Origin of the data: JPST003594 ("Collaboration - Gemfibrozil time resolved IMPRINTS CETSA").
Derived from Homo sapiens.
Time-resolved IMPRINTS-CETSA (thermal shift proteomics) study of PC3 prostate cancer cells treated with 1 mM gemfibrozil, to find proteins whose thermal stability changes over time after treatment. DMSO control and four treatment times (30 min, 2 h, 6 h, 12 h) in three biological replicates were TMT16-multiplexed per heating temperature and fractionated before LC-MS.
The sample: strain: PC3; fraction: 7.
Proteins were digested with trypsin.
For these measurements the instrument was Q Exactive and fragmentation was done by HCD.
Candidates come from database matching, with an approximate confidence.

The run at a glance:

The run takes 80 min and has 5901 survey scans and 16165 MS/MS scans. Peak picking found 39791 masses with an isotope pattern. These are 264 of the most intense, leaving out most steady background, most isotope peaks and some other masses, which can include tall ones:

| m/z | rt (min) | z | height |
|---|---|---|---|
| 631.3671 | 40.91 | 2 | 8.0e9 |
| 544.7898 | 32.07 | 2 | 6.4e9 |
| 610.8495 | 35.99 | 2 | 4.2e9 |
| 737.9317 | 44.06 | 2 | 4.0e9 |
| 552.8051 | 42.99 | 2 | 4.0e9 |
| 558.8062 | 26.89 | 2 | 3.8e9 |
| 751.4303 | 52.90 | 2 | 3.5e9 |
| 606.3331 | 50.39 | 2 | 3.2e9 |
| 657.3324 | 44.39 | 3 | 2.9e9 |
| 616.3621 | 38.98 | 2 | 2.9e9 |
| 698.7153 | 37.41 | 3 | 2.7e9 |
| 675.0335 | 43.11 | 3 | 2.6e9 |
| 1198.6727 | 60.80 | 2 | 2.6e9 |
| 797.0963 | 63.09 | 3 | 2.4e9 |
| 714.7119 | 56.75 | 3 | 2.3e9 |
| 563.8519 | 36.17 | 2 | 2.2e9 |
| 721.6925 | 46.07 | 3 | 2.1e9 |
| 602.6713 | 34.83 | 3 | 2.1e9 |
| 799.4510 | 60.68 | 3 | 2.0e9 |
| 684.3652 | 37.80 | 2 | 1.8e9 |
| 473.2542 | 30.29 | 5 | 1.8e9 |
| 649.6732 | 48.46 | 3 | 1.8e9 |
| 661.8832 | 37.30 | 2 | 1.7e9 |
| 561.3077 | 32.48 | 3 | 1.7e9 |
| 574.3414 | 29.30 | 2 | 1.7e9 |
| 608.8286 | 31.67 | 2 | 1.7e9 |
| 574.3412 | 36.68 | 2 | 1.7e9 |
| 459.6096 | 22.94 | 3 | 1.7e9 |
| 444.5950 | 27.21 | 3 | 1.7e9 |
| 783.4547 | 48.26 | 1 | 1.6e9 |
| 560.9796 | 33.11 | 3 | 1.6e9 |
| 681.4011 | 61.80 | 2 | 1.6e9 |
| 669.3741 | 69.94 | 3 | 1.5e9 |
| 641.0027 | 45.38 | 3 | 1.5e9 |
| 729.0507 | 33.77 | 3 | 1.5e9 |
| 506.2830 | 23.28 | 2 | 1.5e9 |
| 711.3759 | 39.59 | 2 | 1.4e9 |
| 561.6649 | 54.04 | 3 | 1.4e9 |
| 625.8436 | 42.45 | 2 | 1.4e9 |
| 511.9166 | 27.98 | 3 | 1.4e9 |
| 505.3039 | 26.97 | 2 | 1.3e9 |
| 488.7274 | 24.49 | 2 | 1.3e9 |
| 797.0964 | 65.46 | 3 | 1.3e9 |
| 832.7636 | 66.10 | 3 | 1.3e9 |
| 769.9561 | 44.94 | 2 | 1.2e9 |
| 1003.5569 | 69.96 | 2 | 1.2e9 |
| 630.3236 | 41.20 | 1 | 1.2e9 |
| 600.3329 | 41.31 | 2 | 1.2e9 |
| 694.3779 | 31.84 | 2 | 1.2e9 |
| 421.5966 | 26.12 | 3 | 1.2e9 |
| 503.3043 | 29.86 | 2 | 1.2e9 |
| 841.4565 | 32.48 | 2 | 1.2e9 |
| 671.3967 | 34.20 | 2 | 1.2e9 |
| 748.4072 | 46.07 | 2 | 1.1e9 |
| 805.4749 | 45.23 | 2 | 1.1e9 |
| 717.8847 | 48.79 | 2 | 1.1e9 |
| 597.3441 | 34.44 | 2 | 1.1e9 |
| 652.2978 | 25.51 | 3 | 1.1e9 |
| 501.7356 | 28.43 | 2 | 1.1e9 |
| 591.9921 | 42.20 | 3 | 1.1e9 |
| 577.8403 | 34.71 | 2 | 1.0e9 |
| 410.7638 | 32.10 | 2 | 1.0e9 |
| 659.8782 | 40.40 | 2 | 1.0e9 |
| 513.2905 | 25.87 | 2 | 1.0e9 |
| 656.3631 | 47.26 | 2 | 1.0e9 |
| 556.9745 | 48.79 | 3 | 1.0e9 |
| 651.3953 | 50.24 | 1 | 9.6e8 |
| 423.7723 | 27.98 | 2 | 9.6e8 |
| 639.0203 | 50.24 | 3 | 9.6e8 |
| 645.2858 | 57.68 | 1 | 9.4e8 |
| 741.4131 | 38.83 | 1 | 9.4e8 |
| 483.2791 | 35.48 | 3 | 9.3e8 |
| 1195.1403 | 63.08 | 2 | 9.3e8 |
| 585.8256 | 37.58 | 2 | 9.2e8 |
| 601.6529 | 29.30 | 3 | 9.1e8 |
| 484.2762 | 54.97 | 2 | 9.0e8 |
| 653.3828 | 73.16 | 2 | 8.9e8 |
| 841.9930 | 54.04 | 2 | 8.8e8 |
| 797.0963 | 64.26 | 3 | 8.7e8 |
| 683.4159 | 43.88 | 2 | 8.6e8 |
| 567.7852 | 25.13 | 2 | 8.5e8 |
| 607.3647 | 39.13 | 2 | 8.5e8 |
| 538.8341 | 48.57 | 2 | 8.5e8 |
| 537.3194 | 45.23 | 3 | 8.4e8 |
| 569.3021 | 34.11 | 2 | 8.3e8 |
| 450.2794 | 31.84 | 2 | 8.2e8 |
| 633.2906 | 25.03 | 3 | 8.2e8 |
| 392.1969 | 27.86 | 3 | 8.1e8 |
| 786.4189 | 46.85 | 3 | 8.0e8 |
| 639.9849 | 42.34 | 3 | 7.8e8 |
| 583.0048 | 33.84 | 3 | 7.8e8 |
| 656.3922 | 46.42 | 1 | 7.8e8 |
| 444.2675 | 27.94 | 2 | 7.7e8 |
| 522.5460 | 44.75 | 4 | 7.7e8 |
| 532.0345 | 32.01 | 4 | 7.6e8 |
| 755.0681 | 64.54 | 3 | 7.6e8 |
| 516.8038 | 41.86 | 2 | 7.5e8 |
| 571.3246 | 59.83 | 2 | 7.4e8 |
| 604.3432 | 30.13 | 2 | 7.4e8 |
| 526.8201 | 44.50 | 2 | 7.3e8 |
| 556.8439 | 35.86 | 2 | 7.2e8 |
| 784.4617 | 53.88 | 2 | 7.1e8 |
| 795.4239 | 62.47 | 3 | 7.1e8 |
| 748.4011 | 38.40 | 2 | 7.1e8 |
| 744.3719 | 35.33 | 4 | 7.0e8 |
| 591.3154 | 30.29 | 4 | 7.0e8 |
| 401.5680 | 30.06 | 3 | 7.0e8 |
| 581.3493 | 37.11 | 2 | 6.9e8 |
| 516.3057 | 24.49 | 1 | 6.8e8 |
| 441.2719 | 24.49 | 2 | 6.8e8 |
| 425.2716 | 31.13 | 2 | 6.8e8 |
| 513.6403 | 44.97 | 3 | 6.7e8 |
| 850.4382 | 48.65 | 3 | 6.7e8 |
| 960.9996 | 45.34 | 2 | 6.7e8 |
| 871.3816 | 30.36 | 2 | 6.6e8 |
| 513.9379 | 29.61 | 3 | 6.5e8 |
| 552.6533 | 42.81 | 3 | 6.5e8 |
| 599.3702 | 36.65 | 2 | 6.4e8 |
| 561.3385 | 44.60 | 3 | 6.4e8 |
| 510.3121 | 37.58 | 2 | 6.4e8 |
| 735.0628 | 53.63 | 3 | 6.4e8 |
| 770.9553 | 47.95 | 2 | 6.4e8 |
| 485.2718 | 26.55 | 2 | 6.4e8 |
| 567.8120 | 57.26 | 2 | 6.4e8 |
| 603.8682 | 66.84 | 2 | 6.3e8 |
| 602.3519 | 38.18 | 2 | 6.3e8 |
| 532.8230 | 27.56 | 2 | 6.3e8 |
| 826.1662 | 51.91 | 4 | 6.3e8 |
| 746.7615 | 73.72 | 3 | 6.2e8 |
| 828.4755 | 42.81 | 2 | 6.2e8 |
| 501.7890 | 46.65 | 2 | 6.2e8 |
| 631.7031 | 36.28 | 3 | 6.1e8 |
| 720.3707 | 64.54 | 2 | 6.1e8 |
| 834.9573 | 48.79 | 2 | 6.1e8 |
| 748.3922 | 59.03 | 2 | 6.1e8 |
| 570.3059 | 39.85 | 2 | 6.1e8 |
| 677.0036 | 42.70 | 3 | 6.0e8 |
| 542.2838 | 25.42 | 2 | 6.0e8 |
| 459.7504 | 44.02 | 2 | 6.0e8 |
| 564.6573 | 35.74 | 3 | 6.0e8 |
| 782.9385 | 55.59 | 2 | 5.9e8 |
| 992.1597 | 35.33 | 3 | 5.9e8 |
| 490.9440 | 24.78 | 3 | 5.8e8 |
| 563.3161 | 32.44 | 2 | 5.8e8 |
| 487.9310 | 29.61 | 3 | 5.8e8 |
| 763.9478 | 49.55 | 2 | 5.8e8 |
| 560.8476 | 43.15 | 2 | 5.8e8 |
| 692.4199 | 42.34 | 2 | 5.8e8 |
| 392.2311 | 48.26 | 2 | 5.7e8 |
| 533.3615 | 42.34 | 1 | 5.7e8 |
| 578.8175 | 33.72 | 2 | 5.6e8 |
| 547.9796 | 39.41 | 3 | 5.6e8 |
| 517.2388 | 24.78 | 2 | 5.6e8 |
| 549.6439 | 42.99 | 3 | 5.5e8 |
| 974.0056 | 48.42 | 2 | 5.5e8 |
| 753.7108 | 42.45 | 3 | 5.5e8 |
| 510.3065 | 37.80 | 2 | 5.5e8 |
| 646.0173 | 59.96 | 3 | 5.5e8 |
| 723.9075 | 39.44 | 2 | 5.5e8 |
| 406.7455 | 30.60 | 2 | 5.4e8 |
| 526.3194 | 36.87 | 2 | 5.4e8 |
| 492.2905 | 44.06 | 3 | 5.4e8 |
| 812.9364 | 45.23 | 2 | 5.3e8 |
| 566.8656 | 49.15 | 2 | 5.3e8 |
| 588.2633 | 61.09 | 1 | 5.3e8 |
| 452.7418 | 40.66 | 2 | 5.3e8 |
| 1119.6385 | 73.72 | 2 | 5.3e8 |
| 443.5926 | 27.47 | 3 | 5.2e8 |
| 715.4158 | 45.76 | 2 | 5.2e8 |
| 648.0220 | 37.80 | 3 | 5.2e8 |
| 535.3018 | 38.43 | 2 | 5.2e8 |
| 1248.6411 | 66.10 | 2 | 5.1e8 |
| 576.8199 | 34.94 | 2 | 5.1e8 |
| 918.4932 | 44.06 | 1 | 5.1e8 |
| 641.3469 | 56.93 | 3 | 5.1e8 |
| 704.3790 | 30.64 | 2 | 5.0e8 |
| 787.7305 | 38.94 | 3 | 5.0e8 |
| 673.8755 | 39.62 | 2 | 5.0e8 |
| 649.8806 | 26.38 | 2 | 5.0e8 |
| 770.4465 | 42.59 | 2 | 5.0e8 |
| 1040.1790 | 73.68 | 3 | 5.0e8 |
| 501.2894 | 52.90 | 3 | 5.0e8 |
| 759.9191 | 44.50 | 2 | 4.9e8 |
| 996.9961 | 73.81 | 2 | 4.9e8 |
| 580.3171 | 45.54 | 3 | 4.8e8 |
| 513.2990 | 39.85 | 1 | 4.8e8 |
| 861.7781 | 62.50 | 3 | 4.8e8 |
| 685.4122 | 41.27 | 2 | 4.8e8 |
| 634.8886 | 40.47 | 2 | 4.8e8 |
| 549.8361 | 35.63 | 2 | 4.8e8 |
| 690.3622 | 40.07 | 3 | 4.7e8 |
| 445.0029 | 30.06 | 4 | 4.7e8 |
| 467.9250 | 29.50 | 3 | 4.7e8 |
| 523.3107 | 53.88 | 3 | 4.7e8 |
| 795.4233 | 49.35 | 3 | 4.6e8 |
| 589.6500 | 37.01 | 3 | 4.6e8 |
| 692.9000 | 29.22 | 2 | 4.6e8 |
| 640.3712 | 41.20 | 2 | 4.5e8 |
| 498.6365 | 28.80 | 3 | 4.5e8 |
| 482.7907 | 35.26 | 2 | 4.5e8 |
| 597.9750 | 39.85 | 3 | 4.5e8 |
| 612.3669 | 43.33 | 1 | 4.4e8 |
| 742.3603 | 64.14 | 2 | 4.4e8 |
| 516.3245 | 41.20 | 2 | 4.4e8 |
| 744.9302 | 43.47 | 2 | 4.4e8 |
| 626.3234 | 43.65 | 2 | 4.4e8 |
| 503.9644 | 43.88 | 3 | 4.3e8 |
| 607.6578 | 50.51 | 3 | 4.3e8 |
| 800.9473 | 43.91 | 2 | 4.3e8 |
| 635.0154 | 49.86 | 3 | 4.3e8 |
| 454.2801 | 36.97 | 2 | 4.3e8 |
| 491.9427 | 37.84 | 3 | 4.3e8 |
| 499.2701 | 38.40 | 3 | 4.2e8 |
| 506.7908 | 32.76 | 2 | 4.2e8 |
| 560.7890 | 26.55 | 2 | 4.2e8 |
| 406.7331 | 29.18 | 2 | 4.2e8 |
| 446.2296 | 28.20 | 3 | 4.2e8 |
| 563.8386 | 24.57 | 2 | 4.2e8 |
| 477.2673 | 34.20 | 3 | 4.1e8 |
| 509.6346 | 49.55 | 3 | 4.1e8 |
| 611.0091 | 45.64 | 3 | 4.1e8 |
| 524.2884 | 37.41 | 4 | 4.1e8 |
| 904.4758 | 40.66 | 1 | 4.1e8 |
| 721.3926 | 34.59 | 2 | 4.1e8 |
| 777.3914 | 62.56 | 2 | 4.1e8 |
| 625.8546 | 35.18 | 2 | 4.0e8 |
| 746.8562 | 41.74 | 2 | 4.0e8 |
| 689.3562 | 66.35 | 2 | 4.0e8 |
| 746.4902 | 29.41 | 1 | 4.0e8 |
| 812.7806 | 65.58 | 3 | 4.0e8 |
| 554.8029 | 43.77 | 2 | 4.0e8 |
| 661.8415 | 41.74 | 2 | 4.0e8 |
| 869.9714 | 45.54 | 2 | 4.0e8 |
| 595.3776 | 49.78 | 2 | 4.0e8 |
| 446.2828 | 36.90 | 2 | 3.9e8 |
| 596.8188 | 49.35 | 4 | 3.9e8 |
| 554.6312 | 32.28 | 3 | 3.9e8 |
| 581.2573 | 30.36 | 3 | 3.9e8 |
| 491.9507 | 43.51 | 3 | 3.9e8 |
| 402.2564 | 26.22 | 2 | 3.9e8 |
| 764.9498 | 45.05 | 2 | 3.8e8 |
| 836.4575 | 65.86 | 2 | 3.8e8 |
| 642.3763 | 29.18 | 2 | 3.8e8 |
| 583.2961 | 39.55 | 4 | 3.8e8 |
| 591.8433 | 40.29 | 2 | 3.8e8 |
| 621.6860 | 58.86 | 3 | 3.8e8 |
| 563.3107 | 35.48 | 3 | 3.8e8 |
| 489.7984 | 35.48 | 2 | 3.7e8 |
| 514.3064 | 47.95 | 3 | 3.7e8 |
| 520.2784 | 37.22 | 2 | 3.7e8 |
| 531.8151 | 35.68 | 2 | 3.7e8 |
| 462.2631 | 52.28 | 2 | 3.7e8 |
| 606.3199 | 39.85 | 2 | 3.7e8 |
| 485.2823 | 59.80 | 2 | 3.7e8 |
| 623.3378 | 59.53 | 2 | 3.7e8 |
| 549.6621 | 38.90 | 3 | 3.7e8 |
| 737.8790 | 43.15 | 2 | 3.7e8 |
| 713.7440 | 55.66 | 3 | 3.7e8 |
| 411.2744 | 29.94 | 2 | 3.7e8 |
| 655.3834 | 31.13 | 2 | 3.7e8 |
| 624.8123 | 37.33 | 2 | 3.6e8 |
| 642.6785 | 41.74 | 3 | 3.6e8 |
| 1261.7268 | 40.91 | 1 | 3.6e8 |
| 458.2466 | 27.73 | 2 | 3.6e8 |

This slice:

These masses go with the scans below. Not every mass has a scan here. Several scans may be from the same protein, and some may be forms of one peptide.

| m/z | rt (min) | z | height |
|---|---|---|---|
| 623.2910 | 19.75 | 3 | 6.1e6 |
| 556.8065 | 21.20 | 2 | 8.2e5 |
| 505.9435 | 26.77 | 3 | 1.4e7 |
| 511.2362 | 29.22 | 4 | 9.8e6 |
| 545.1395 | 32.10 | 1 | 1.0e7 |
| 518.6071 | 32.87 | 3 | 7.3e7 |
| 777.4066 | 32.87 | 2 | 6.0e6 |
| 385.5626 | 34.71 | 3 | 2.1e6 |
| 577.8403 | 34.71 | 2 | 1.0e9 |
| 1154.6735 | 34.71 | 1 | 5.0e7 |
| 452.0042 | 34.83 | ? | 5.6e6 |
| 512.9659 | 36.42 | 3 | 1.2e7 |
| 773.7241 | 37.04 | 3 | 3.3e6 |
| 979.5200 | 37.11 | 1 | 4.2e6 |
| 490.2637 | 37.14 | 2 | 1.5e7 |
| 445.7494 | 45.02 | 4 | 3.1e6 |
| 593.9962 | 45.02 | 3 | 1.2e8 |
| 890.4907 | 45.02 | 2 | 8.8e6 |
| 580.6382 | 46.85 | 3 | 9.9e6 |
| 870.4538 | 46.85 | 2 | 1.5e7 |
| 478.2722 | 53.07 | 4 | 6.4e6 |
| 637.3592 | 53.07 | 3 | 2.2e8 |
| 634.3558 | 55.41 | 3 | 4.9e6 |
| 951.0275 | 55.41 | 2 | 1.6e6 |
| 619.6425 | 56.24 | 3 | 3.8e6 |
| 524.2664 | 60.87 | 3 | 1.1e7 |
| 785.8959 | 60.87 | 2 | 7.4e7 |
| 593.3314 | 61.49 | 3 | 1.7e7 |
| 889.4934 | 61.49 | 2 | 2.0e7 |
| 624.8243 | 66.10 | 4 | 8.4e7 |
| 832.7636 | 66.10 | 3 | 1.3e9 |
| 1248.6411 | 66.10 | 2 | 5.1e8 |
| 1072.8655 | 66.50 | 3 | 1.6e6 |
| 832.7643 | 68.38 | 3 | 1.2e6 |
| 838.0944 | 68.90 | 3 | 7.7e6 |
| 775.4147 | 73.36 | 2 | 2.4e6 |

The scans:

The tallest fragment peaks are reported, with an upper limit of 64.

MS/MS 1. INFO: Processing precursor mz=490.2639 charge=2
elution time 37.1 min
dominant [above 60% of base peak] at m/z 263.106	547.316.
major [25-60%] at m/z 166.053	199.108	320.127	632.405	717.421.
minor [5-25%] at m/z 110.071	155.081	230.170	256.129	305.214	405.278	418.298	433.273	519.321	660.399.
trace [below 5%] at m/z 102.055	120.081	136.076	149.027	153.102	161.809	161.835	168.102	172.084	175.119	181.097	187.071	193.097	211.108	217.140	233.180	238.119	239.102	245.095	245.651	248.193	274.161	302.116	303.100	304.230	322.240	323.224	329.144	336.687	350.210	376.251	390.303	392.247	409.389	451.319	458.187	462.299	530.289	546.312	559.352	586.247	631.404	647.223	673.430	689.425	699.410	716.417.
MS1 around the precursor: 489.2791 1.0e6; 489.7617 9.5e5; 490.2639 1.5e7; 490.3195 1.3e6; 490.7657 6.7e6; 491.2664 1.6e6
Putative peptide: (+304.21)-QGGLGPM(+15.99) 0.98
Explained peaks:
- 263.106: y2
- 547.316: b3
- 166.053: y1
- 717.421: b5
- 199.108: y2-CH4SO
- 632.405: a4
- 320.127: y3
- 660.399: b4
- 155.081: int(GP)
- 433.273: b1
- 519.321: a3
- 305.214: intact tag
- 256.129: y3-CH4SO
- 405.278: a1
- 689.425: a5
- 245.095: y2-H2O
- 530.289: b3-NH3
- 302.116: y3-H2O
- 102.055: y1-CH4SO
- 462.299: a2
- 699.410: b5-H2O

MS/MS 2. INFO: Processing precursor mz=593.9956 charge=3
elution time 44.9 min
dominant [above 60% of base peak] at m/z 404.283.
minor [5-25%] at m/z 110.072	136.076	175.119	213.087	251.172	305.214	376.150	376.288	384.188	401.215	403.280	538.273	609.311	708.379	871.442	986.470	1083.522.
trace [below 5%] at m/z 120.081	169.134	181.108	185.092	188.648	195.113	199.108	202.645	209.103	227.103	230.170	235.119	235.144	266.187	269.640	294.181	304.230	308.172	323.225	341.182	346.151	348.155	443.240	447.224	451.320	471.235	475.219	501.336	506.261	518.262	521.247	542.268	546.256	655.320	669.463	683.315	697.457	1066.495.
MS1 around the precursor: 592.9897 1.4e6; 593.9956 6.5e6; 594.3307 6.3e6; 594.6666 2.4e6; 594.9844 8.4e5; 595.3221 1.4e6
Putative peptide: (+304.21)-VPPVPDYVAHPER 0.99
Explained peaks:
- 404.283: b1
- 213.087: int(PD)
- 1083.522: y9
- 401.215: y3
- 609.311: y5
- 376.288: a1
- 871.442: y7
- 110.072: H immonium
- 175.119: y1
- 136.076: Y immonium
- 538.273: y4
- 376.150: int(PDY)
- 305.214: intact tag
- 986.470: y8
- 384.188: y3-NH3
- 708.379: y6
- 697.457: b4
- 185.092: int(PD-CO)
- 683.315: int(PDYVAH)
- 209.103: int(AH)
- 294.181: int(PPV)
- 501.336: b2
- 475.219: int(VPDY)
- 546.256: int(PDYVA)
- 521.247: y4-NH3
- 235.119: int(HP)
- 506.261: int(PPVPD)
- 227.103: int(PE)
- 195.113: int(PP)
- 542.268: y9 2+
- 269.640: y4 2+
- 669.463: a4
- 181.108: int(AH-CO)
- 308.172: int(VAH)
- 1066.495: y9-NH3
- 471.235: int(YVAH)
- 199.108: int(PE-CO)

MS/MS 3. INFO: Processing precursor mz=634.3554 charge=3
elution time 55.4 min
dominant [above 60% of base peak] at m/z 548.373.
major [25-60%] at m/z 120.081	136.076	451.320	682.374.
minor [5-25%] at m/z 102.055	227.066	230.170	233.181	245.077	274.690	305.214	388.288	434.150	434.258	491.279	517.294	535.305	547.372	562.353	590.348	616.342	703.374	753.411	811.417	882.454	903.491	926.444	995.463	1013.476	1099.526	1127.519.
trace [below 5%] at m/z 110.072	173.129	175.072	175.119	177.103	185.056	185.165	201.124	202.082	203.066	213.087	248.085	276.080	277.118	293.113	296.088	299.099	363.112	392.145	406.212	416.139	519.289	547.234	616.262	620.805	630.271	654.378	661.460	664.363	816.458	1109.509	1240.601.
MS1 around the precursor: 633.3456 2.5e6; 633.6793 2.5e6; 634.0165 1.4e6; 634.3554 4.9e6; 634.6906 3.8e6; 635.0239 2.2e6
Putative peptide: (+304.21)-ETFEDSNLIPK(+304.21) 0.99
Explained peaks:
- 548.373: y2
- 451.320: y1
- 682.374: b3
- 120.081: F immonium
- 535.305: b2
- 1127.519: b7
- 274.690: y2 2+
- 811.417: b4
- 926.444: b5
- 434.258: b1
- 102.055: E immonium
- 305.214: intact tag
- 1013.476: b6
- 995.463: b6-H2O
- 517.294: b2-H2O
- 245.077: int(ED)
- 227.066: int(ED-H2O)
- 1099.526: a7
- 664.363: b3-H2O
- 202.082: int(SN)
- 654.378: a3
- 1109.509: b7-H2O
- 203.066: int(DS)
- 661.460: y3
- 277.118: int(FE)
- 392.145: int(FED)
- 185.056: int(DS-H2O)
- 1240.601: b8
- 175.072: int(DS-CO)

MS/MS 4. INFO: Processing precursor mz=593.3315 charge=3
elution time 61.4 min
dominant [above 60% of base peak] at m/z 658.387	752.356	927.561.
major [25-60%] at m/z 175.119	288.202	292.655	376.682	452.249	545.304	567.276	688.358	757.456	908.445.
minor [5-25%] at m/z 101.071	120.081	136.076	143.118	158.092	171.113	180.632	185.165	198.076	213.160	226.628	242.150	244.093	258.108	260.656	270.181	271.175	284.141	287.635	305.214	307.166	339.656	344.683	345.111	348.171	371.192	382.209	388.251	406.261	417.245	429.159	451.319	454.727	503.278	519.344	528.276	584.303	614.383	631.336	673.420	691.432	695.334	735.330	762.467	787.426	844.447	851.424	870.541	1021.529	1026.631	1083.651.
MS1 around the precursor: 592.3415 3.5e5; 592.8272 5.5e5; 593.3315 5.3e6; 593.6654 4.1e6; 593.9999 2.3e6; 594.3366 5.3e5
Putative peptide: (+304.21)-M(+15.99)DQGVGLVLQELR 0.99
Explained peaks:
- 927.561: y8
- 658.387: y5
- 752.356: b4
- 757.456: y6
- 452.249: b1
- 175.119: y1
- 288.202: y2
- 545.304: y4
- 908.445: b6
- 688.358: b4-CH4SO
- 567.276: b2
- 503.278: b2-CH4SO
- 695.334: b3
- 844.447: b6-CH4SO
- 270.181: int(VGL)
- 305.214: intact tag
- 143.118: int(GL-CO)
- 242.150: int(LQ)
- 158.092: y1-NH3
- 870.541: y7
- 371.192: int(LQE)
- 417.245: y3
- 185.165: int(LV-CO)
- 171.113: int(GL)
- 528.276: y4-NH3
- 1083.651: y10
- 101.071: Q immonium
- 851.424: b5
- 631.336: b3-CH4SO
- 735.330: b4-NH3
- 258.108: int(QE)
- 271.175: y2-NH3
- 213.160: int(LV)
- 787.426: b5-CH4SO
- 1021.529: b7
- 244.093: int(DQ)
- 1026.631: y9

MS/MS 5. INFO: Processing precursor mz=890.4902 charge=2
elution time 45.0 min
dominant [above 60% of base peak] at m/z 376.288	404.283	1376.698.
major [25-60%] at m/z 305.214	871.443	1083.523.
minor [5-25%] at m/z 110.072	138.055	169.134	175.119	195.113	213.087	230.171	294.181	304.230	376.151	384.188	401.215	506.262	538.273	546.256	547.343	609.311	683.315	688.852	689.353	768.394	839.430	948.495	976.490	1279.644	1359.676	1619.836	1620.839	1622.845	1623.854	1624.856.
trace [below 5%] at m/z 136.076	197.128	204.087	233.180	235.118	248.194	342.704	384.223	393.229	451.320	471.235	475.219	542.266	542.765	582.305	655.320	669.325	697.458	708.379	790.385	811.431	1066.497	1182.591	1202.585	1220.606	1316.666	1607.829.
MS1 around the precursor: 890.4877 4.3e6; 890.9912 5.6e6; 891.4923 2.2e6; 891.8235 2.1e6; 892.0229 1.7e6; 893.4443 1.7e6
Same neutral mass as scan 2, in a different charge state and at about the same time. The peaks in common include that scan's y1, y3, y4, y5, y6, y7, y9 and y9 2+.
Putative peptide: (+304.21)-VPPVPDYVAHPER 0.99
Explained peaks:
- 404.283: b1
- 376.288: a1
- 1376.698: y12
- 305.214: intact tag
- 871.443: y7
- 1083.523: y9
- 110.072: H immonium
- 401.215: y3
- 175.119: y1
- 294.181: int(PPV)
- 1279.644: y11
- 683.315: int(PDYVAH)
- 1359.676: y12-NH3
- 506.262: int(PPVPD)
- 384.188: y3-NH3
- 689.353: y12 2+ isotope
- 538.273: y4
- 169.134: int(PV-CO)
- 609.311: y5
- 376.151: int(PDY)
- 688.852: y12 2+
- 195.113: int(PP)
- 213.087: int(PD)
- 546.256: int(PDYVA)
- 669.325: int(PPVPDY)
- 197.128: int(PV)
- 1182.591: y10
- 708.379: y6
- 136.076: Y immonium
- 475.219: int(VPDY)
- 542.765: y9 2+ isotope
- 471.235: int(YVAH)
- 697.458: b4
- 235.118: int(HP)
- 542.266: y9 2+
- 1066.497: y9-NH3

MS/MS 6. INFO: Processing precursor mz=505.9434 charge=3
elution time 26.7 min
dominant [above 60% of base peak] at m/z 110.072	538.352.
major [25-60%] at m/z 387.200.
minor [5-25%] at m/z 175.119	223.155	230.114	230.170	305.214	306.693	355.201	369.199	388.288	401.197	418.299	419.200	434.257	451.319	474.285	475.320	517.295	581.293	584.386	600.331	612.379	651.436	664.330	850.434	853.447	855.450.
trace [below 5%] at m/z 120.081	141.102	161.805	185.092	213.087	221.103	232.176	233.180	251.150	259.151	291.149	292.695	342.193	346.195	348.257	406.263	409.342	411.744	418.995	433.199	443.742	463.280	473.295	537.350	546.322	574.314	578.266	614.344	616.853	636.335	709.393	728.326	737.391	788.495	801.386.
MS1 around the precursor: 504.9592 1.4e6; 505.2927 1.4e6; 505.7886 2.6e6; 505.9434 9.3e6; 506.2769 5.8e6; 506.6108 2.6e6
Putative peptide: (+304.21)-EM(+15.99)M(+15.99)HISK(+304.21) 0.99
Explained peaks:
- 110.072: H immonium
- 538.352: y2
- 434.257: b1
- 651.436: y3
- 305.214: intact tag
- 451.319: y1
- 664.330: b3-CH4SO
- 581.293: b2
- 517.295: b2-CH4SO
- 223.155: int(HI-CO)
- 251.150: int(HI)
- 728.326: b3
- 406.263: a1
- 801.386: b4-CH4SO
- 788.495: y4
- 433.199: b4 2+

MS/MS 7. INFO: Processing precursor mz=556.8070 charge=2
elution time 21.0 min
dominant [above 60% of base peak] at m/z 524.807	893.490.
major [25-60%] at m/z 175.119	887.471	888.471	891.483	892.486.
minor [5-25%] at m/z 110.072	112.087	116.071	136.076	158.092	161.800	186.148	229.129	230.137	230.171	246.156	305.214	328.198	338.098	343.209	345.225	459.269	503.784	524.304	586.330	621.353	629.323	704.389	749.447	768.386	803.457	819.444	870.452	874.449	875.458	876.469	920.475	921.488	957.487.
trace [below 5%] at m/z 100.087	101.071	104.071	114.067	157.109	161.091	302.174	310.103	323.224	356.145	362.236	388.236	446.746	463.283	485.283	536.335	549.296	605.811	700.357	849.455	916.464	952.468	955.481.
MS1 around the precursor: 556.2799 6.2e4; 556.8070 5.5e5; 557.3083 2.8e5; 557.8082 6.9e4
Putative peptide: (+304.21)-GTTGM(+15.99)VAR 0.99
Explained peaks:
- 524.807: prec-CH4SO 2+
- 175.119: y1
- 621.353: b4
- 704.389: b5-CH4SO
- 158.092: y1-NH3
- 768.386: b5
- 229.129: y2-NH3
- 345.225: y3
- 112.087: R-NH3 immonium
- 246.156: y2
- 803.457: b6-CH4SO
- 586.330: y6-CH4SO
- 305.214: intact tag
- 920.475: b7-H2O
- 328.198: y3-NH3
- 463.283: b2
- 536.335: a3
- 362.236: b1
- 485.283: y5-CH4SO
- 157.109: y1-H2O

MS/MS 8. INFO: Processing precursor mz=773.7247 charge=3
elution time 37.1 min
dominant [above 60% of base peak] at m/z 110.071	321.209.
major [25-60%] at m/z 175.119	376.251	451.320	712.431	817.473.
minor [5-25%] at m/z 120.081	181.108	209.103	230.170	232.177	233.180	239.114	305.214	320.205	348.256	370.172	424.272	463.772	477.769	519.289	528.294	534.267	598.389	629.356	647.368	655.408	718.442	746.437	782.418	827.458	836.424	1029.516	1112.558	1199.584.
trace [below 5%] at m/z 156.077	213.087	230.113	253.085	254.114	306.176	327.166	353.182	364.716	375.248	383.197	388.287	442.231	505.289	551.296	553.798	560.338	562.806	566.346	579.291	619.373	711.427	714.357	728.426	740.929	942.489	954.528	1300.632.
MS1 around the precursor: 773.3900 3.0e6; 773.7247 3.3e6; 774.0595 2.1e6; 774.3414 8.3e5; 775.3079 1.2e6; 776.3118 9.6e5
Putative peptide: (+304.21)-APSSVAHTSM(+15.99)SDN(+0.98)GGFK(+304.21) picked at isotope +1 0.90
Explained peaks:
- 110.071: H immonium
- 376.251: b1
- 817.473: b6
- 712.431: y4
- 451.320: y1
- 647.368: b4
- 746.437: b5
- 305.214: intact tag
- 827.458: y5
- 348.256: a1
- 655.408: y3
- 718.442: a5
- 477.769: b7 2+
- 120.081: F immonium
- 629.356: b4-H2O
- 528.294: b8 2+
- 239.114: int(HT)
- 209.103: int(AH)
- 519.289: b8-H2O 2+
- 1199.584: y9-CH4SO
- 1029.516: y7
- 181.108: int(AH-CO)
- 598.389: y2
- 1112.558: y8-CH4SO
- 728.426: b5-H2O
- 560.338: b3
- 562.806: b9-H2O 2+
- 942.489: y6
- 1300.632: y10-CH4SO
- 442.231: int(PSSVA)
- 619.373: a4
- 579.291: int(PSSVAH)
- 954.528: b7

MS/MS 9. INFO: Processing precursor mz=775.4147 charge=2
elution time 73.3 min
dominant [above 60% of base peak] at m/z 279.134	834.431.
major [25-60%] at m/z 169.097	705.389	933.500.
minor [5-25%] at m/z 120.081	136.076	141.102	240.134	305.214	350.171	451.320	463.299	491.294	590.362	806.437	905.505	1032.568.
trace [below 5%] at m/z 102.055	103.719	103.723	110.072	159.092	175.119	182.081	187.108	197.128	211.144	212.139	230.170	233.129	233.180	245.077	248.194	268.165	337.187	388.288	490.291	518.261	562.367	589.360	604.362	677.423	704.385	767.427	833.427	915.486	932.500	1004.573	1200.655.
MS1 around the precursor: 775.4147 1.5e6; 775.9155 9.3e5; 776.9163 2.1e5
Putative peptide: (+304.21)-WVDEVVPAAPY 0.99
Explained peaks:
- 279.134: y2
- 834.431: b4
- 933.500: b5
- 169.097: int(PA)
- 705.389: b3
- 491.294: b1
- 240.134: int(PAA)
- 1032.568: b6
- 141.102: int(PA-CO)
- 590.362: b2
- 905.505: a5
- 806.437: a4
- 463.299: a1
- 350.171: y3
- 305.214: intact tag
- 136.076: Y immonium
- 102.055: E immonium
- 245.077: int(DE)
- 518.261: y5
- 182.081: y1
- 197.128: int(VP)
- 159.092: W immonium
- 1004.573: a6
- 337.187: int(PAAP)
- 915.486: b5-H2O
- 562.367: a2
- 268.165: int(VPA)
- 1200.655: b8

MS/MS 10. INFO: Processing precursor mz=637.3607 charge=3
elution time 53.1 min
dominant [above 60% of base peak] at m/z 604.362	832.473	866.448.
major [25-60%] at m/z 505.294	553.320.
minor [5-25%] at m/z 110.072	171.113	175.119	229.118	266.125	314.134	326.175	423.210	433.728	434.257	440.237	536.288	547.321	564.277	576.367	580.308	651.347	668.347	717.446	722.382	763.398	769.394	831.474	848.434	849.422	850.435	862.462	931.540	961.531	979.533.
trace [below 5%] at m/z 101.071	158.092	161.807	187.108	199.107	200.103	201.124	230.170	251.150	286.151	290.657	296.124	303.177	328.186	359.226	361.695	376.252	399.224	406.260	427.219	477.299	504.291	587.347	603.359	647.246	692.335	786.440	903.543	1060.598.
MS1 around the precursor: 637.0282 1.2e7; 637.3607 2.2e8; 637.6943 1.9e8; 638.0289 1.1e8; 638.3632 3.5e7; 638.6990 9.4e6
Putative peptide: (+304.21)-EAVLDVIPTDIHQR 0.99
Explained peaks:
- 832.473: b5
- 866.448: y7
- 604.362: b3
- 505.294: b2
- 553.320: y4
- 769.394: y6
- 229.118: int(LD)
- 175.119: y1
- 434.257: b1
- 931.540: b6
- 668.347: y5
- 717.446: b4
- 314.134: int(PTD)
- 110.072: H immonium
- 440.237: y3
- 849.422: y7-NH3
- 536.288: y4-NH3
- 423.210: y3-NH3
- 433.728: y7 2+
- 564.277: int(PTDIH)
- 979.533: y8
- 576.367: a3
- 266.125: int(HQ)
- 848.434: y7-H2O
- 171.113: int(AV)
- 303.177: y2
- 286.151: y2-NH3
- 692.335: int(PTDIHQ)
- 427.219: int(IPTD)
- 251.150: int(IH)
- 201.124: int(LD-CO)
- 1060.598: y9-H2O
- 101.071: Q immonium
- 328.186: int(VLD)
- 399.224: int(AVLD)
- 199.107: int(PT)
- 477.299: a2
- 158.092: y1-NH3
- 296.124: int(PTD-H2O)
- 903.543: a6
- 406.260: a1

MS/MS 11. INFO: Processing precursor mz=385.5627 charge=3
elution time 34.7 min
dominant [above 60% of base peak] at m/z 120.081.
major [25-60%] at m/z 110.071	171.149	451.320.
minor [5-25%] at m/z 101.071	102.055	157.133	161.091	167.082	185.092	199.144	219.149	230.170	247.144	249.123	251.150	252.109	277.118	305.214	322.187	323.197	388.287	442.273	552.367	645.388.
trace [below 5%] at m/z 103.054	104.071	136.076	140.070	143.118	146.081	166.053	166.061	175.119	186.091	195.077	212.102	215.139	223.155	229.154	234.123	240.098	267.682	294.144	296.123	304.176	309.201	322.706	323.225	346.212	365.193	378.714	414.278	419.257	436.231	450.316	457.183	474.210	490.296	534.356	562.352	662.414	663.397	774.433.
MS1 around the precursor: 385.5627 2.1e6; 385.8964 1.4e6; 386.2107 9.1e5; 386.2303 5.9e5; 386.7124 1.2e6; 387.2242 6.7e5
Putative peptide: VVFEQTK(+304.21) 0.90
Explained peaks:
- 120.081: F immonium
- 451.320: y1
- 171.149: a2
- 199.144: b2
- 305.214: intact tag
- 249.123: int(FE-CO)
- 277.118: int(FE)
- 219.149: int(VF-CO)
- 552.367: y2
- 101.071: Q immonium
- 102.055: E immonium
- 247.144: int(VF)
- 346.212: b3
- 534.356: y2-H2O
- 267.682: y2-H2O 2+
- 663.397: y3-NH3
- 662.414: y3-H2O

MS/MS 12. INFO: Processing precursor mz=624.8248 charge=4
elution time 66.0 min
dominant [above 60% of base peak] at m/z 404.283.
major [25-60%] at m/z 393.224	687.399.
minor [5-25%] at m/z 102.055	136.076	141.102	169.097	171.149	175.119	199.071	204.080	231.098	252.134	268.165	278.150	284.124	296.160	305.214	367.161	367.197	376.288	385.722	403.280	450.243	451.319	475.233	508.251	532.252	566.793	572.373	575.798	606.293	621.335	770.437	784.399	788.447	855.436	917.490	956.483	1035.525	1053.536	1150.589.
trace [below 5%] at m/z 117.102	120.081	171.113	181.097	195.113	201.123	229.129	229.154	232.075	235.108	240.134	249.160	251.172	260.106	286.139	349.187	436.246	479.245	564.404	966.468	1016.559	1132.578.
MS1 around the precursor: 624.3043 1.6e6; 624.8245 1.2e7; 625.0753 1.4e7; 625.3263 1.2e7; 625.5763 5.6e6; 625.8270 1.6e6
Putative peptide: (+304.21)-VPADTEVVC(+57.02)APPTAYIDFAR 0.99
Explained peaks:
- 404.283: b1
- 393.224: y3
- 687.399: b4
- 136.076: Y immonium
- 508.251: y4
- 917.490: b6
- 376.288: a1
- 1053.536: y9
- 572.373: b3
- 102.055: E immonium
- 175.119: y1
- 621.335: y5
- 855.436: y7
- 784.399: y6
- 1150.589: y10
- 169.097: int(PA)
- 770.437: b5-H2O
- 956.483: y8
- 575.798: y10 2+
- 284.124: int(PAD)
- 788.447: b5
- 204.080: int(C(+57.02)A-CO)
- 305.214: intact tag
- 1035.525: y9-H2O
- 231.098: int(TE)
- 278.150: int(PPT-H2O)
- 296.160: int(PPT)
- 566.793: y10-H2O 2+
- 141.102: int(PA-CO)
- 367.197: int(APPT)
- 260.106: int(VC(+57.02))
- 229.129: y2-NH3
- 235.108: int(AY)
- 120.081: F immonium
- 195.113: int(PP)
- 1132.578: y10-H2O
- 232.075: int(C(+57.02)A)
- 1016.559: b7

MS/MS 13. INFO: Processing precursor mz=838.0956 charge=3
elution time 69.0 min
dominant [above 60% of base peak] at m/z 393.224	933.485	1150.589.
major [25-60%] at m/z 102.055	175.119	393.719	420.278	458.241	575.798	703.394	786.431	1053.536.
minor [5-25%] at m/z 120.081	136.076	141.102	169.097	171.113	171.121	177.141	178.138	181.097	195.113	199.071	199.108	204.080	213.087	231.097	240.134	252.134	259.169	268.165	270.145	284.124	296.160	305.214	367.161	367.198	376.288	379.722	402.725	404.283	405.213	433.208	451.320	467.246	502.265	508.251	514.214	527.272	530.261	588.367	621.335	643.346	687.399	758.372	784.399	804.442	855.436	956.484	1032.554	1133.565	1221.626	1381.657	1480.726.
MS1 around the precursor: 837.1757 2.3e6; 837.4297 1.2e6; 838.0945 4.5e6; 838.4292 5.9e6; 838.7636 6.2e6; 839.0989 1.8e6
Against scan 12, the neutral mass is about 15.99 Da heavier. The peaks in common include scan 12's y4, y5, y6, y7, y8, y9, y10 and y10 2+. Shifted by that mass: that scan's b3 to 588.367, b4 to 703.394, b5 to 804.442, b6 to 933.485, b7 to 1032.554.
Putative peptide: (+304.21)-VP(+15.99)ADTEVVC(+57.02)APPTAYIDFAR 0.70
Explained peaks:
- 1150.589: y10
- 933.485: b6
- 393.224: y3
- 703.394: b4
- 102.055: E immonium
- 1053.536: y9
- 575.798: y10 2+
- 786.431: b5-H2O
- 175.119: y1
- 1381.657: y12
- 588.367: b3
- 404.283: b1
- 956.484: y8
- 1221.626: y11
- 855.436: y7
- 804.442: b5
- 784.399: y6
- 169.097: int(AP)
- 530.261: int(PPTAY)
- 1032.554: b7
- 367.198: int(APPT)
- 508.251: y4
- 231.097: int(TE)
- 621.335: y5
- 376.288: a1
- 305.214: intact tag
- 252.134: int(PTA-H2O)
- 527.272: y9 2+
- 296.160: int(PPT)
- 213.087: int(TE-H2O)
- 120.081: F immonium
- 1133.565: y10-NH3
- 171.113: int(PT-CO)
- 199.108: int(PT)
- 136.076: Y immonium
- 643.346: int(PPTAYI)
- 141.102: int(AP-CO)
- 1480.726: y13
- 270.145: int(PTA)
- 433.208: int(PTAY)
- 181.097: int(PT-H2O)
- 195.113: int(PP)

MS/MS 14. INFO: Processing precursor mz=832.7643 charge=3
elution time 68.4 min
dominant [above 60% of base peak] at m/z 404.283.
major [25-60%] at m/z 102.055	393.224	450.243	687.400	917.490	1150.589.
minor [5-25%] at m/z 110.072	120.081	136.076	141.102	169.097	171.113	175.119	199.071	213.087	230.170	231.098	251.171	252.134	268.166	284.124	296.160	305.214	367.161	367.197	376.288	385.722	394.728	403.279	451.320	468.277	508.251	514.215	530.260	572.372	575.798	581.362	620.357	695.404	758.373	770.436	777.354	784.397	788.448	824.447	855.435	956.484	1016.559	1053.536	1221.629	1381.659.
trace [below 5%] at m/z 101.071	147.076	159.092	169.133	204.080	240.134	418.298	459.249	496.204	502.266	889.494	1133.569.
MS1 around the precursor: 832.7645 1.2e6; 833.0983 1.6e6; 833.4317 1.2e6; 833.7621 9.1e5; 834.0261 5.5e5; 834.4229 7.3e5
Same neutral mass as scan 12, at another charge, but 2 min later. Shared peaks include scan 12's y3, y4, y6, y7, y8, y9, y10 and y10 2+.
Putative peptide: (+304.21)-VPADTEVVC(+57.02)APPTAYIDFAR 0.99
Explained peaks:
- 404.283: b1
- 1150.589: y10
- 917.490: b6
- 687.400: b4
- 393.224: y3
- 102.055: E immonium
- 136.076: Y immonium
- 1053.536: y9
- 572.372: b3
- 770.436: b5-H2O
- 120.081: F immonium
- 175.119: y1
- 575.798: y10 2+
- 788.448: b5
- 376.288: a1
- 305.214: intact tag
- 1016.559: b7
- 1381.659: y12
- 956.484: y8
- 169.097: int(PA)
- 284.124: int(PAD)
- 213.087: int(TE-H2O)
- 1221.629: y11
- 855.435: y7
- 141.102: int(PA-CO)
- 784.397: y6
- 530.260: int(PPTAY)
- 514.215: int(PADTE)
- 508.251: y4
- 231.098: int(TE)
- 367.197: int(APPT)
- 296.160: int(PPT)
- 1133.569: y10-NH3
- 889.494: a6

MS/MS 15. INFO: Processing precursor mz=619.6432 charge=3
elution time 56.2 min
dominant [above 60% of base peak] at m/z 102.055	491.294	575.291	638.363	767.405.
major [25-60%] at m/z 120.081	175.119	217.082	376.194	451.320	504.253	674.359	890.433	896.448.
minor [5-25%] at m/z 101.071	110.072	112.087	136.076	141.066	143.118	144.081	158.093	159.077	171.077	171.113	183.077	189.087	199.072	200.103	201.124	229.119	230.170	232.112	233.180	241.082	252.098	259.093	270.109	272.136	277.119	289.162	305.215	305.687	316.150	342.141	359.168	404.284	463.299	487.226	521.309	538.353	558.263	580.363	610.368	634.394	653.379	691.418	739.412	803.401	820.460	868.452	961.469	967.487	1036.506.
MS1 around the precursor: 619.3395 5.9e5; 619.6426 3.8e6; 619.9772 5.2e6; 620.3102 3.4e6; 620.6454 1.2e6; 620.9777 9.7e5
Putative peptide: (+304.21)-WFEEASEVAQSNR 0.99
Explained peaks:
- 102.055: E immonium
- 575.291: y5
- 767.405: b3
- 638.363: b2
- 491.294: b1
- 674.359: y6
- 120.081: F immonium
- 896.448: b4
- 504.253: y4
- 890.433: y8
- 175.119: y1
- 217.082: int(SE)
- 376.194: y3
- 463.299: a1
- 803.401: y7
- 305.215: intact tag
- 272.136: y2-NH3
- 199.072: int(SE-H2O)
- 1036.506: b6-H2O
- 241.082: int(EE-H2O)
- 289.162: y2
- 967.487: b5
- 200.103: int(AQ)
- 101.071: Q immonium
- 487.226: y4-NH3
- 610.368: a2
- 359.168: y3-NH3
- 158.093: y1-NH3
- 868.452: a4
- 961.469: y9
- 558.263: y5-NH3
- 259.093: int(EE)
- 189.087: int(SE-CO)
- 739.412: a3
- 201.124: int(EV-CO)
- 112.087: R-NH3 immonium
- 277.119: int(FE)
- 229.119: int(EV)
- 159.077: int(AS)
- 143.118: int(VA-CO)
- 141.066: int(AS-H2O)
- 171.113: int(VA)
- 316.150: int(SEV)

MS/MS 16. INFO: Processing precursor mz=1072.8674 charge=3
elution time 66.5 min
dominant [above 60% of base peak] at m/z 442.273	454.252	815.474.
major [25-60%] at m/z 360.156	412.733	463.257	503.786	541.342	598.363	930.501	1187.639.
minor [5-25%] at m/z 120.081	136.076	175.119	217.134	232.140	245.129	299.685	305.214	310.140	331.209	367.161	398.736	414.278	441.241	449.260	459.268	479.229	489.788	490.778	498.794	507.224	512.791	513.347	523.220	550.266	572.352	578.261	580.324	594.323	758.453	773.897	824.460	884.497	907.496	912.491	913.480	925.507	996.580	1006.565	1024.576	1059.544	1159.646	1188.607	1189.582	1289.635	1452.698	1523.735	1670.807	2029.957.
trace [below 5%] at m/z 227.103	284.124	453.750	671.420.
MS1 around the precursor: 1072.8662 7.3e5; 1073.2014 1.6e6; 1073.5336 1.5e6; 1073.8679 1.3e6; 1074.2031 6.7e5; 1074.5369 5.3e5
Putative peptide: (+304.21)-HVGPETVYPFDFAYTEEN(+0.98)GSVLQVGR 0.99
Explained peaks:
- 815.474: y8
- 454.252: b6-H2O 2+
- 442.273: b1
- 360.156: int(PFD)
- 541.342: b2
- 503.786: b7-H2O 2+
- 463.257: b6 2+
- 598.363: b3
- 930.501: y9
- 1187.639: b8
- 412.733: b5 2+
- 1289.635: y12
- 512.791: b7 2+
- 1024.576: b7
- 1059.544: y10
- 136.076: Y immonium
- 594.323: b8 2+
- 217.134: int(PF-CO)
- 1452.698: y13
- 232.140: y2
- 414.278: a1
- 907.496: b6-H2O
- 572.352: y5
- 925.507: b6
- 459.268: y4
- 120.081: F immonium
- 175.119: y1
- 773.897: b11 2+
- 523.220: int(YPFD)
- 1006.565: b7-H2O
- 245.129: int(PF)
- 331.209: y3
- 507.224: int(PFDF)
- 1159.646: a8
- 824.460: b5
- 578.261: int(PFDFA)
- 1523.735: y14
- 996.580: a7
- 513.347: a2
- 299.685: b3 2+
- 912.491: y9-H2O
- 758.453: y7
- 1670.807: y15
- 913.480: y9-NH3
- 2029.957: y18
- 305.214: intact tag
- 284.124: int(GPE)
- 227.103: int(PE)
- 671.420: y6

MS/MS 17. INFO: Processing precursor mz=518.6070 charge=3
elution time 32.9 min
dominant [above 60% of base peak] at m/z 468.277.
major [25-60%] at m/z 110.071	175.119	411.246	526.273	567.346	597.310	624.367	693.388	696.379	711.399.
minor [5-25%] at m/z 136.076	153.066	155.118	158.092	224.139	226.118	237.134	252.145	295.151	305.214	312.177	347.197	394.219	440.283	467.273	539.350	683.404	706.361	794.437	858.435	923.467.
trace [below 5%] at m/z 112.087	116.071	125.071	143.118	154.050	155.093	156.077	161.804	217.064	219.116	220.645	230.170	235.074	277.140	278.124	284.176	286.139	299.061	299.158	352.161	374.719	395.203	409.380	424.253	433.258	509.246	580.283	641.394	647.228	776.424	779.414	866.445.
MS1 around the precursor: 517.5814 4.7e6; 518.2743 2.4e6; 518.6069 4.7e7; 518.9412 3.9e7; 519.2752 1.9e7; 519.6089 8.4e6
Putative peptide: (+304.21)-YVGSM(+15.99)VADVHR 0.99
Explained peaks:
- 468.277: b1
- 411.246: y3
- 175.119: y1
- 597.310: y5
- 693.388: b4-H2O
- 110.071: H immonium
- 624.367: b3
- 696.379: y6
- 526.273: y4
- 567.346: b2
- 711.399: b4
- 440.283: a1
- 295.151: y2-NH3
- 305.214: intact tag
- 312.177: y2
- 683.404: a4
- 136.076: Y immonium
- 858.435: b5
- 394.219: y3-NH3
- 158.092: y1-NH3
- 923.467: y9-CH4SO
- 237.134: int(VH)
- 794.437: b5-CH4SO
- 539.350: a2
- 580.283: y5-NH3
- 779.414: y7-CH4SO
- 509.246: y4-NH3
- 235.074: int(SM(+15.99))
- 286.139: int(VAD)
- 352.161: int(DVH)
- 112.087: R-NH3 immonium
- 866.445: y8-CH4SO
- 217.064: int(SM(+15.99)-H2O)
- 299.158: y5 2+

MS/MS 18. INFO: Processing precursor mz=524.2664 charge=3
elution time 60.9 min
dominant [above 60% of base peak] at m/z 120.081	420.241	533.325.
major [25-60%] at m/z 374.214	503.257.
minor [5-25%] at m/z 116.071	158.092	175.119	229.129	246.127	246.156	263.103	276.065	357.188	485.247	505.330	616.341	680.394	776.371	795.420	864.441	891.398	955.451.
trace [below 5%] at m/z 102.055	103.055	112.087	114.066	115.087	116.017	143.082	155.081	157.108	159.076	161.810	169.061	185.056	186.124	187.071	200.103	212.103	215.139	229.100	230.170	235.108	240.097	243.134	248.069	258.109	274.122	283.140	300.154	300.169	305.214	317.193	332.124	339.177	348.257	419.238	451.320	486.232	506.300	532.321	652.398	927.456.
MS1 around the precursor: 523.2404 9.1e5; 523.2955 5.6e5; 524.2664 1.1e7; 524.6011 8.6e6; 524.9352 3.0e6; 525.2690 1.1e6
Putative peptide: (+304.21)-DIFDC(+57.02)LEGAAR 0.99
Explained peaks:
- 120.081: F immonium
- 420.241: b1
- 533.325: b2
- 503.257: y5
- 374.214: y4
- 795.420: b4
- 175.119: y1
- 616.341: y6
- 680.394: b3
- 229.129: y2-NH3
- 158.092: y1-NH3
- 505.330: a2
- 776.371: y7
- 485.247: y5-H2O
- 263.103: int(FD)
- 246.127: int(C(+57.02)L-CO)
- 891.398: y8
- 246.156: y2
- 357.188: y4-NH3
- 955.451: b5
- 276.065: int(DC(+57.02))
- 652.398: a3
- 258.109: int(EGA)
- 115.087: int(AA-CO)
- 317.193: y3
- 927.456: a5
- 112.087: R-NH3 immonium
- 187.071: int(EG)
- 243.134: int(LE)
- 102.055: E immonium
- 486.232: y5-NH3
- 305.214: intact tag
- 274.122: int(C(+57.02)L)
- 240.097: int(EGA-H2O)
- 300.169: y3-NH3
- 215.139: int(LE-CO)
- 248.069: int(DC(+57.02)-CO)
- 159.076: int(EG-CO)
- 157.108: y1-H2O
- 200.103: int(GAA)
- 143.082: int(AA)
- 235.108: int(FD-CO)
- 300.154: int(LEG)
- 169.061: int(EG-H2O)

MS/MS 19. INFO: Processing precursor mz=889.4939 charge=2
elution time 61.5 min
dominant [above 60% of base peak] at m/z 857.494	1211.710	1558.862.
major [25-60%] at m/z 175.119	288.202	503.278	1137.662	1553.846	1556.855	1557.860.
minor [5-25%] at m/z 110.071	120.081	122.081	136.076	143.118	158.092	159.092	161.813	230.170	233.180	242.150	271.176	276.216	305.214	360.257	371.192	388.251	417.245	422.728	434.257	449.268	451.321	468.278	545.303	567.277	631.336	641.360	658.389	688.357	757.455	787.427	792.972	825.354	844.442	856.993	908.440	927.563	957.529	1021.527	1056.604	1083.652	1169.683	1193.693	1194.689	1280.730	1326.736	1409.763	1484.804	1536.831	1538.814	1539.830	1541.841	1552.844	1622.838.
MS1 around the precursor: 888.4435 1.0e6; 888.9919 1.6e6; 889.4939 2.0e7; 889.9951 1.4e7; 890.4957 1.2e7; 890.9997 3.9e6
Same neutral mass as scan 4, in a different charge state and at about the same time. Shared peaks include that scan's y1, y2, y3, y4, y5, y6, y8 and y10.
Putative peptide: (+304.21)-M(+15.99)DQGVGLVLQELR 0.99
Explained peaks:
- 857.494: prec-CH4SO 2+
- 1211.710: y11
- 288.202: y2
- 175.119: y1
- 503.278: b2-CH4SO
- 927.563: y8
- 1326.736: y12
- 1083.652: y10
- 658.389: y5
- 1194.689: y11-NH3
- 305.214: intact tag
- 844.442: b6-CH4SO
- 908.440: b6
- 787.427: b5-CH4SO
- 1056.604: b8-CH4SO
- 688.357: b4-CH4SO
- 957.529: b7-CH4SO
- 271.176: y2-NH3
- 631.336: b3-CH4SO
- 1021.527: b7
- 371.192: int(LQE)
- 417.245: y3
- 158.092: y1-NH3
- 757.455: y6
- 567.277: b2
- 545.303: y4
- 641.360: y5-NH3
- 1169.683: b9-CH4SO
- 1193.693: y11-H2O

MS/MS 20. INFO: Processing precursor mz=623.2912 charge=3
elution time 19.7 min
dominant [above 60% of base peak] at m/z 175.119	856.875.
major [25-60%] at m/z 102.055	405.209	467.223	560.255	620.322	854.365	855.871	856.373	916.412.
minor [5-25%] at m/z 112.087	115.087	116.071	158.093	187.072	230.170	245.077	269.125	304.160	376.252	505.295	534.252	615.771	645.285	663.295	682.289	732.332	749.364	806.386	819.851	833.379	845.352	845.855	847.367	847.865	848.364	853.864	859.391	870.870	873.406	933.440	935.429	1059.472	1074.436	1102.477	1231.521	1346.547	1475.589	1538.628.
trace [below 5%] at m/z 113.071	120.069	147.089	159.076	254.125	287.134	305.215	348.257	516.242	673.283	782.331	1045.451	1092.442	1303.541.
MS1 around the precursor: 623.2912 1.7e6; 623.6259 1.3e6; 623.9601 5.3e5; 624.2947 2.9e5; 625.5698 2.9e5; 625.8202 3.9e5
Putative peptide: (+304.21)-AEDEGEGGREETER 0.99
Explained peaks:
- 175.119: y1
- 620.322: b3
- 467.223: y8 2+
- 560.255: y10 2+
- 102.055: E immonium
- 916.412: y8-NH3
- 405.209: y3
- 112.087: R-NH3 immonium
- 663.295: y5
- 1102.477: y10-NH3
- 682.289: y12 2+
- 376.252: b1
- 534.252: y4
- 505.295: b2
- 158.093: y1-NH3
- 806.386: b5
- 615.771: y11-H2O 2+
- 187.072: int(EG)
- 749.364: b4
- 645.285: y5-H2O
- 245.077: int(ED)
- 1475.589: y13-NH3
- 304.160: y2
- 1231.521: y11-NH3
- 935.429: b6
- 859.391: y7-NH3
- 732.332: b11 2+
- 933.440: y8
- 1346.547: y12-NH3
- 516.242: y4-H2O
- 1045.451: y9-NH3
- 348.257: a1
- 673.283: y12-H2O 2+
- 305.215: intact tag
- 159.076: int(EG-CO)
- 287.134: y2-NH3

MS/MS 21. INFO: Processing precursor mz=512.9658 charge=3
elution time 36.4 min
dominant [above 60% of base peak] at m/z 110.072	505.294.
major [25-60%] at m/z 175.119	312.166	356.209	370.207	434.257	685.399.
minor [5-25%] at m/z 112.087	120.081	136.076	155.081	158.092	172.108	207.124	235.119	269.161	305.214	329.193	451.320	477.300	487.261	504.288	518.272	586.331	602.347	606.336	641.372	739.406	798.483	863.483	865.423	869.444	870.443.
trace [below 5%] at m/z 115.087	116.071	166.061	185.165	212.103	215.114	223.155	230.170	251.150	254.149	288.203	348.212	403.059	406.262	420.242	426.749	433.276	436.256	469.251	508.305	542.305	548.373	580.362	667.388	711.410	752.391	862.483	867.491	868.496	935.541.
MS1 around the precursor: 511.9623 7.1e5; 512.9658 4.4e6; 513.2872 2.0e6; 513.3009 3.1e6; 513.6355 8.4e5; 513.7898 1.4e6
Putative peptide: (+304.21)-EAPHIVVGTPGR 0.99
Explained peaks:
- 505.294: b2
- 110.072: H immonium
- 685.399: y7
- 370.207: b4 2+
- 175.119: y1
- 312.166: y3-NH3
- 434.257: b1
- 586.331: y6
- 602.347: b3
- 798.483: y8
- 487.261: y5
- 207.124: int(PH-CO)
- 235.119: int(PH)
- 158.092: y1-NH3
- 329.193: y3
- 739.406: b4
- 477.300: a2
- 305.214: intact tag
- 112.087: R-NH3 immonium
- 155.081: int(PG)
- 406.262: a1
- 426.749: b5 2+
- 711.410: a4
- 469.251: y5-H2O
- 667.388: y7-H2O
- 215.114: y2-NH3
- 935.541: y9
- 251.150: int(HI)
- 223.155: int(HI-CO)

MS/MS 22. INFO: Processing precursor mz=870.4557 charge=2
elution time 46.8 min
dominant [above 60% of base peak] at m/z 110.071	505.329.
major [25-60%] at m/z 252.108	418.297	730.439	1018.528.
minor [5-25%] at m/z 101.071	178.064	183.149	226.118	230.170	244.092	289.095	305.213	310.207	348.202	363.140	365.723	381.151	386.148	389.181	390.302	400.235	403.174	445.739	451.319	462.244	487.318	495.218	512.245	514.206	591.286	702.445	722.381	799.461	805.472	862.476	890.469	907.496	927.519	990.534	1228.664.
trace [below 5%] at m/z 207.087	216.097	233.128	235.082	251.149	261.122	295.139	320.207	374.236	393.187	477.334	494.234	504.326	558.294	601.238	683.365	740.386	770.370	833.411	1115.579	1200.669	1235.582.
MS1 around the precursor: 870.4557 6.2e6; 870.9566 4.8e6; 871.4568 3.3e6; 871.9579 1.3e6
Putative peptide: (+304.21)-LSPQC(+57.02)QPLHNEL 0.99
Explained peaks:
- 110.071: H immonium
- 505.329: b2
- 418.297: b1
- 1018.528: b6
- 730.439: b4
- 252.108: int(HN)
- 512.245: y4
- 890.469: b5
- 226.118: int(PQ)
- 390.302: a1
- 722.381: y6
- 289.095: int(QC(+57.02))
- 305.213: intact tag
- 514.206: int(PQC(+57.02)Q)
- 1228.664: b8
- 348.202: int(PLH)
- 101.071: Q immonium
- 495.218: y4-NH3
- 990.534: a6
- 363.140: int(HNE-H2O)
- 381.151: int(HNE)
- 244.092: int(NE)
- 386.148: int(PQC(+57.02))
- 862.476: a5
- 487.318: b2-H2O
- 702.445: a4
- 462.244: int(PLHN)
- 591.286: int(PLHNE)
- 740.386: b10 2+
- 1200.669: a8
- 477.334: a2
- 216.097: int(NE-CO)
- 683.365: b9 2+
- 1235.582: y10
- 494.234: y4-H2O
- 833.411: y7-NH3
- 251.149: int(LH)
- 1115.579: b7

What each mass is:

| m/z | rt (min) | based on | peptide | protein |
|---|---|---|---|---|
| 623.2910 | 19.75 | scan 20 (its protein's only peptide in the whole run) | (+304.21)-AEDEGEGGREETER | PAGR1 (rests on one peptide) |
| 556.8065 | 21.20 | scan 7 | (+304.21)-GTTGM(+15.99)VAR | DCAF6 |
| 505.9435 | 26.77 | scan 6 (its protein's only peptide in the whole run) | (+304.21)-EM(+15.99)M(+15.99)HISK(+304.21) | POLG2 (rests on one peptide) |
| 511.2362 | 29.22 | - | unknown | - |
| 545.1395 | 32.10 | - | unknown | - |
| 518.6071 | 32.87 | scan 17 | (+304.21)-YVGSM(+15.99)VADVHR | FBP1 (or a close relative) |
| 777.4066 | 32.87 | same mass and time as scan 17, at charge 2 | (+304.21)-YVGSM(+15.99)VADVHR | FBP1 (or a close relative) |
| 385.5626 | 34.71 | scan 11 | VVFEQTK(+304.21) | TPI1 |
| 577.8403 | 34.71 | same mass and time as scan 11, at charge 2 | VVFEQTK(+304.21) | TPI1 |
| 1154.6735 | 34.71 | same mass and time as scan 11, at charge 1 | VVFEQTK(+304.21) | TPI1 |
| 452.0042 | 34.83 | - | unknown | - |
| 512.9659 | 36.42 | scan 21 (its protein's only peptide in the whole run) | (+304.21)-EAPHIVVGTPGR | EIF4A2 (rests on one peptide) |
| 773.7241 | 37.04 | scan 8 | (+304.21)-APSSVAHTSM(+15.99)SDN(+0.98)GGFK(+304.21) picked at isotope +1 | TSSC4 |
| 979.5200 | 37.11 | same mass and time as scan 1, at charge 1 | (+304.21)-QGGLGPM(+15.99) | PRDX1 |
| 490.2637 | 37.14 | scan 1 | (+304.21)-QGGLGPM(+15.99) | PRDX1 |
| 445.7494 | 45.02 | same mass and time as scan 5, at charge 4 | (+304.21)-VPPVPDYVAHPER | TSSC4 |
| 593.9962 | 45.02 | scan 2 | (+304.21)-VPPVPDYVAHPER | TSSC4 |
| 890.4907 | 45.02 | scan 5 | (+304.21)-VPPVPDYVAHPER | TSSC4 |
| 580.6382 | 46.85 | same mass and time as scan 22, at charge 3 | (+304.21)-LSPQC(+57.02)QPLHNEL | SGSH |
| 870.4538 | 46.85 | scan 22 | (+304.21)-LSPQC(+57.02)QPLHNEL | SGSH |
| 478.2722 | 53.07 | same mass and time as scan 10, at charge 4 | (+304.21)-EAVLDVIPTDIHQR | FBP1 |
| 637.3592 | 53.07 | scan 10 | (+304.21)-EAVLDVIPTDIHQR | FBP1 |
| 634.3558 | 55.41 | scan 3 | (+304.21)-ETFEDSNLIPK(+304.21) | ASNS |
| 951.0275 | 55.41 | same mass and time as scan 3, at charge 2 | (+304.21)-ETFEDSNLIPK(+304.21) | ASNS |
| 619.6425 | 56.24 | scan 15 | (+304.21)-WFEEASEVAQSNR | DCAF6 |
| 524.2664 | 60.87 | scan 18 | (+304.21)-DIFDC(+57.02)LEGAAR | TSSC4 |
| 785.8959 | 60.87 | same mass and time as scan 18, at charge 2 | (+304.21)-DIFDC(+57.02)LEGAAR | TSSC4 |
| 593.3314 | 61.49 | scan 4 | (+304.21)-M(+15.99)DQGVGLVLQELR | SGSH |
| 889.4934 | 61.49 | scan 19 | (+304.21)-M(+15.99)DQGVGLVLQELR | SGSH |
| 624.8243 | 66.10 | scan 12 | (+304.21)-VPADTEVVC(+57.02)APPTAYIDFAR | TPI1 |
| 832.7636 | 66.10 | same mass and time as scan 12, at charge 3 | (+304.21)-VPADTEVVC(+57.02)APPTAYIDFAR | TPI1 |
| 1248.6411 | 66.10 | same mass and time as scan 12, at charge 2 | (+304.21)-VPADTEVVC(+57.02)APPTAYIDFAR | TPI1 |
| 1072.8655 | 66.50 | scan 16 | (+304.21)-HVGPETVYPFDFAYTEEN(+0.98)GSVLQVGR | SGSH |
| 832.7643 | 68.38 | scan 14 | (+304.21)-VPADTEVVC(+57.02)APPTAYIDFAR | TPI1 |
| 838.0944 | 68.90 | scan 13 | (+304.21)-VP(+15.99)ADTEVVC(+57.02)APPTAYIDFAR (uncertain) | TPI1, if the peptide is right |
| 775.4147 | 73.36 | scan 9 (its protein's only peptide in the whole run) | (+304.21)-WVDEVVPAAPY | PCYT2 (rests on one peptide) |

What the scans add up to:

- Scans 2, 5, 8 and 18: 3 peptides of U5 small nuclear ribonucleoprotein TSSC4 (TSSC4, Q9Y5U2). These scans cover residues 95-105, 107-123 and 149-161 of its 329 residues.
- Scans 4, 16, 19 and 22: 3 peptides of N-sulphoglucosamine sulphohydrolase (SGSH, P51688). These scans cover residues 125-150, 246-258 and 491-502 of its 502 residues.
- Scans 7 and 15: 2 peptides of DDB1- and CUL4-associated factor 6 (DCAF6, Q58WW2). These scans cover residues 236-243 and 352-364 of its 860 residues.
- Scans 10 and 17: 2 peptides of Fructose-1,6-bisphosphatase 1 (FBP1, P09467). These scans cover residues 245-255 and 301-314 of its 338 residues. 1 of the peptides could also come from a close relative.
- Scans 11, 12 and 14: 2 peptides of Triosephosphate isomerase (TPI1, P60174). These scans cover residues 34-53 and 143-149 of its 249 residues. Scan 13 may belong here too.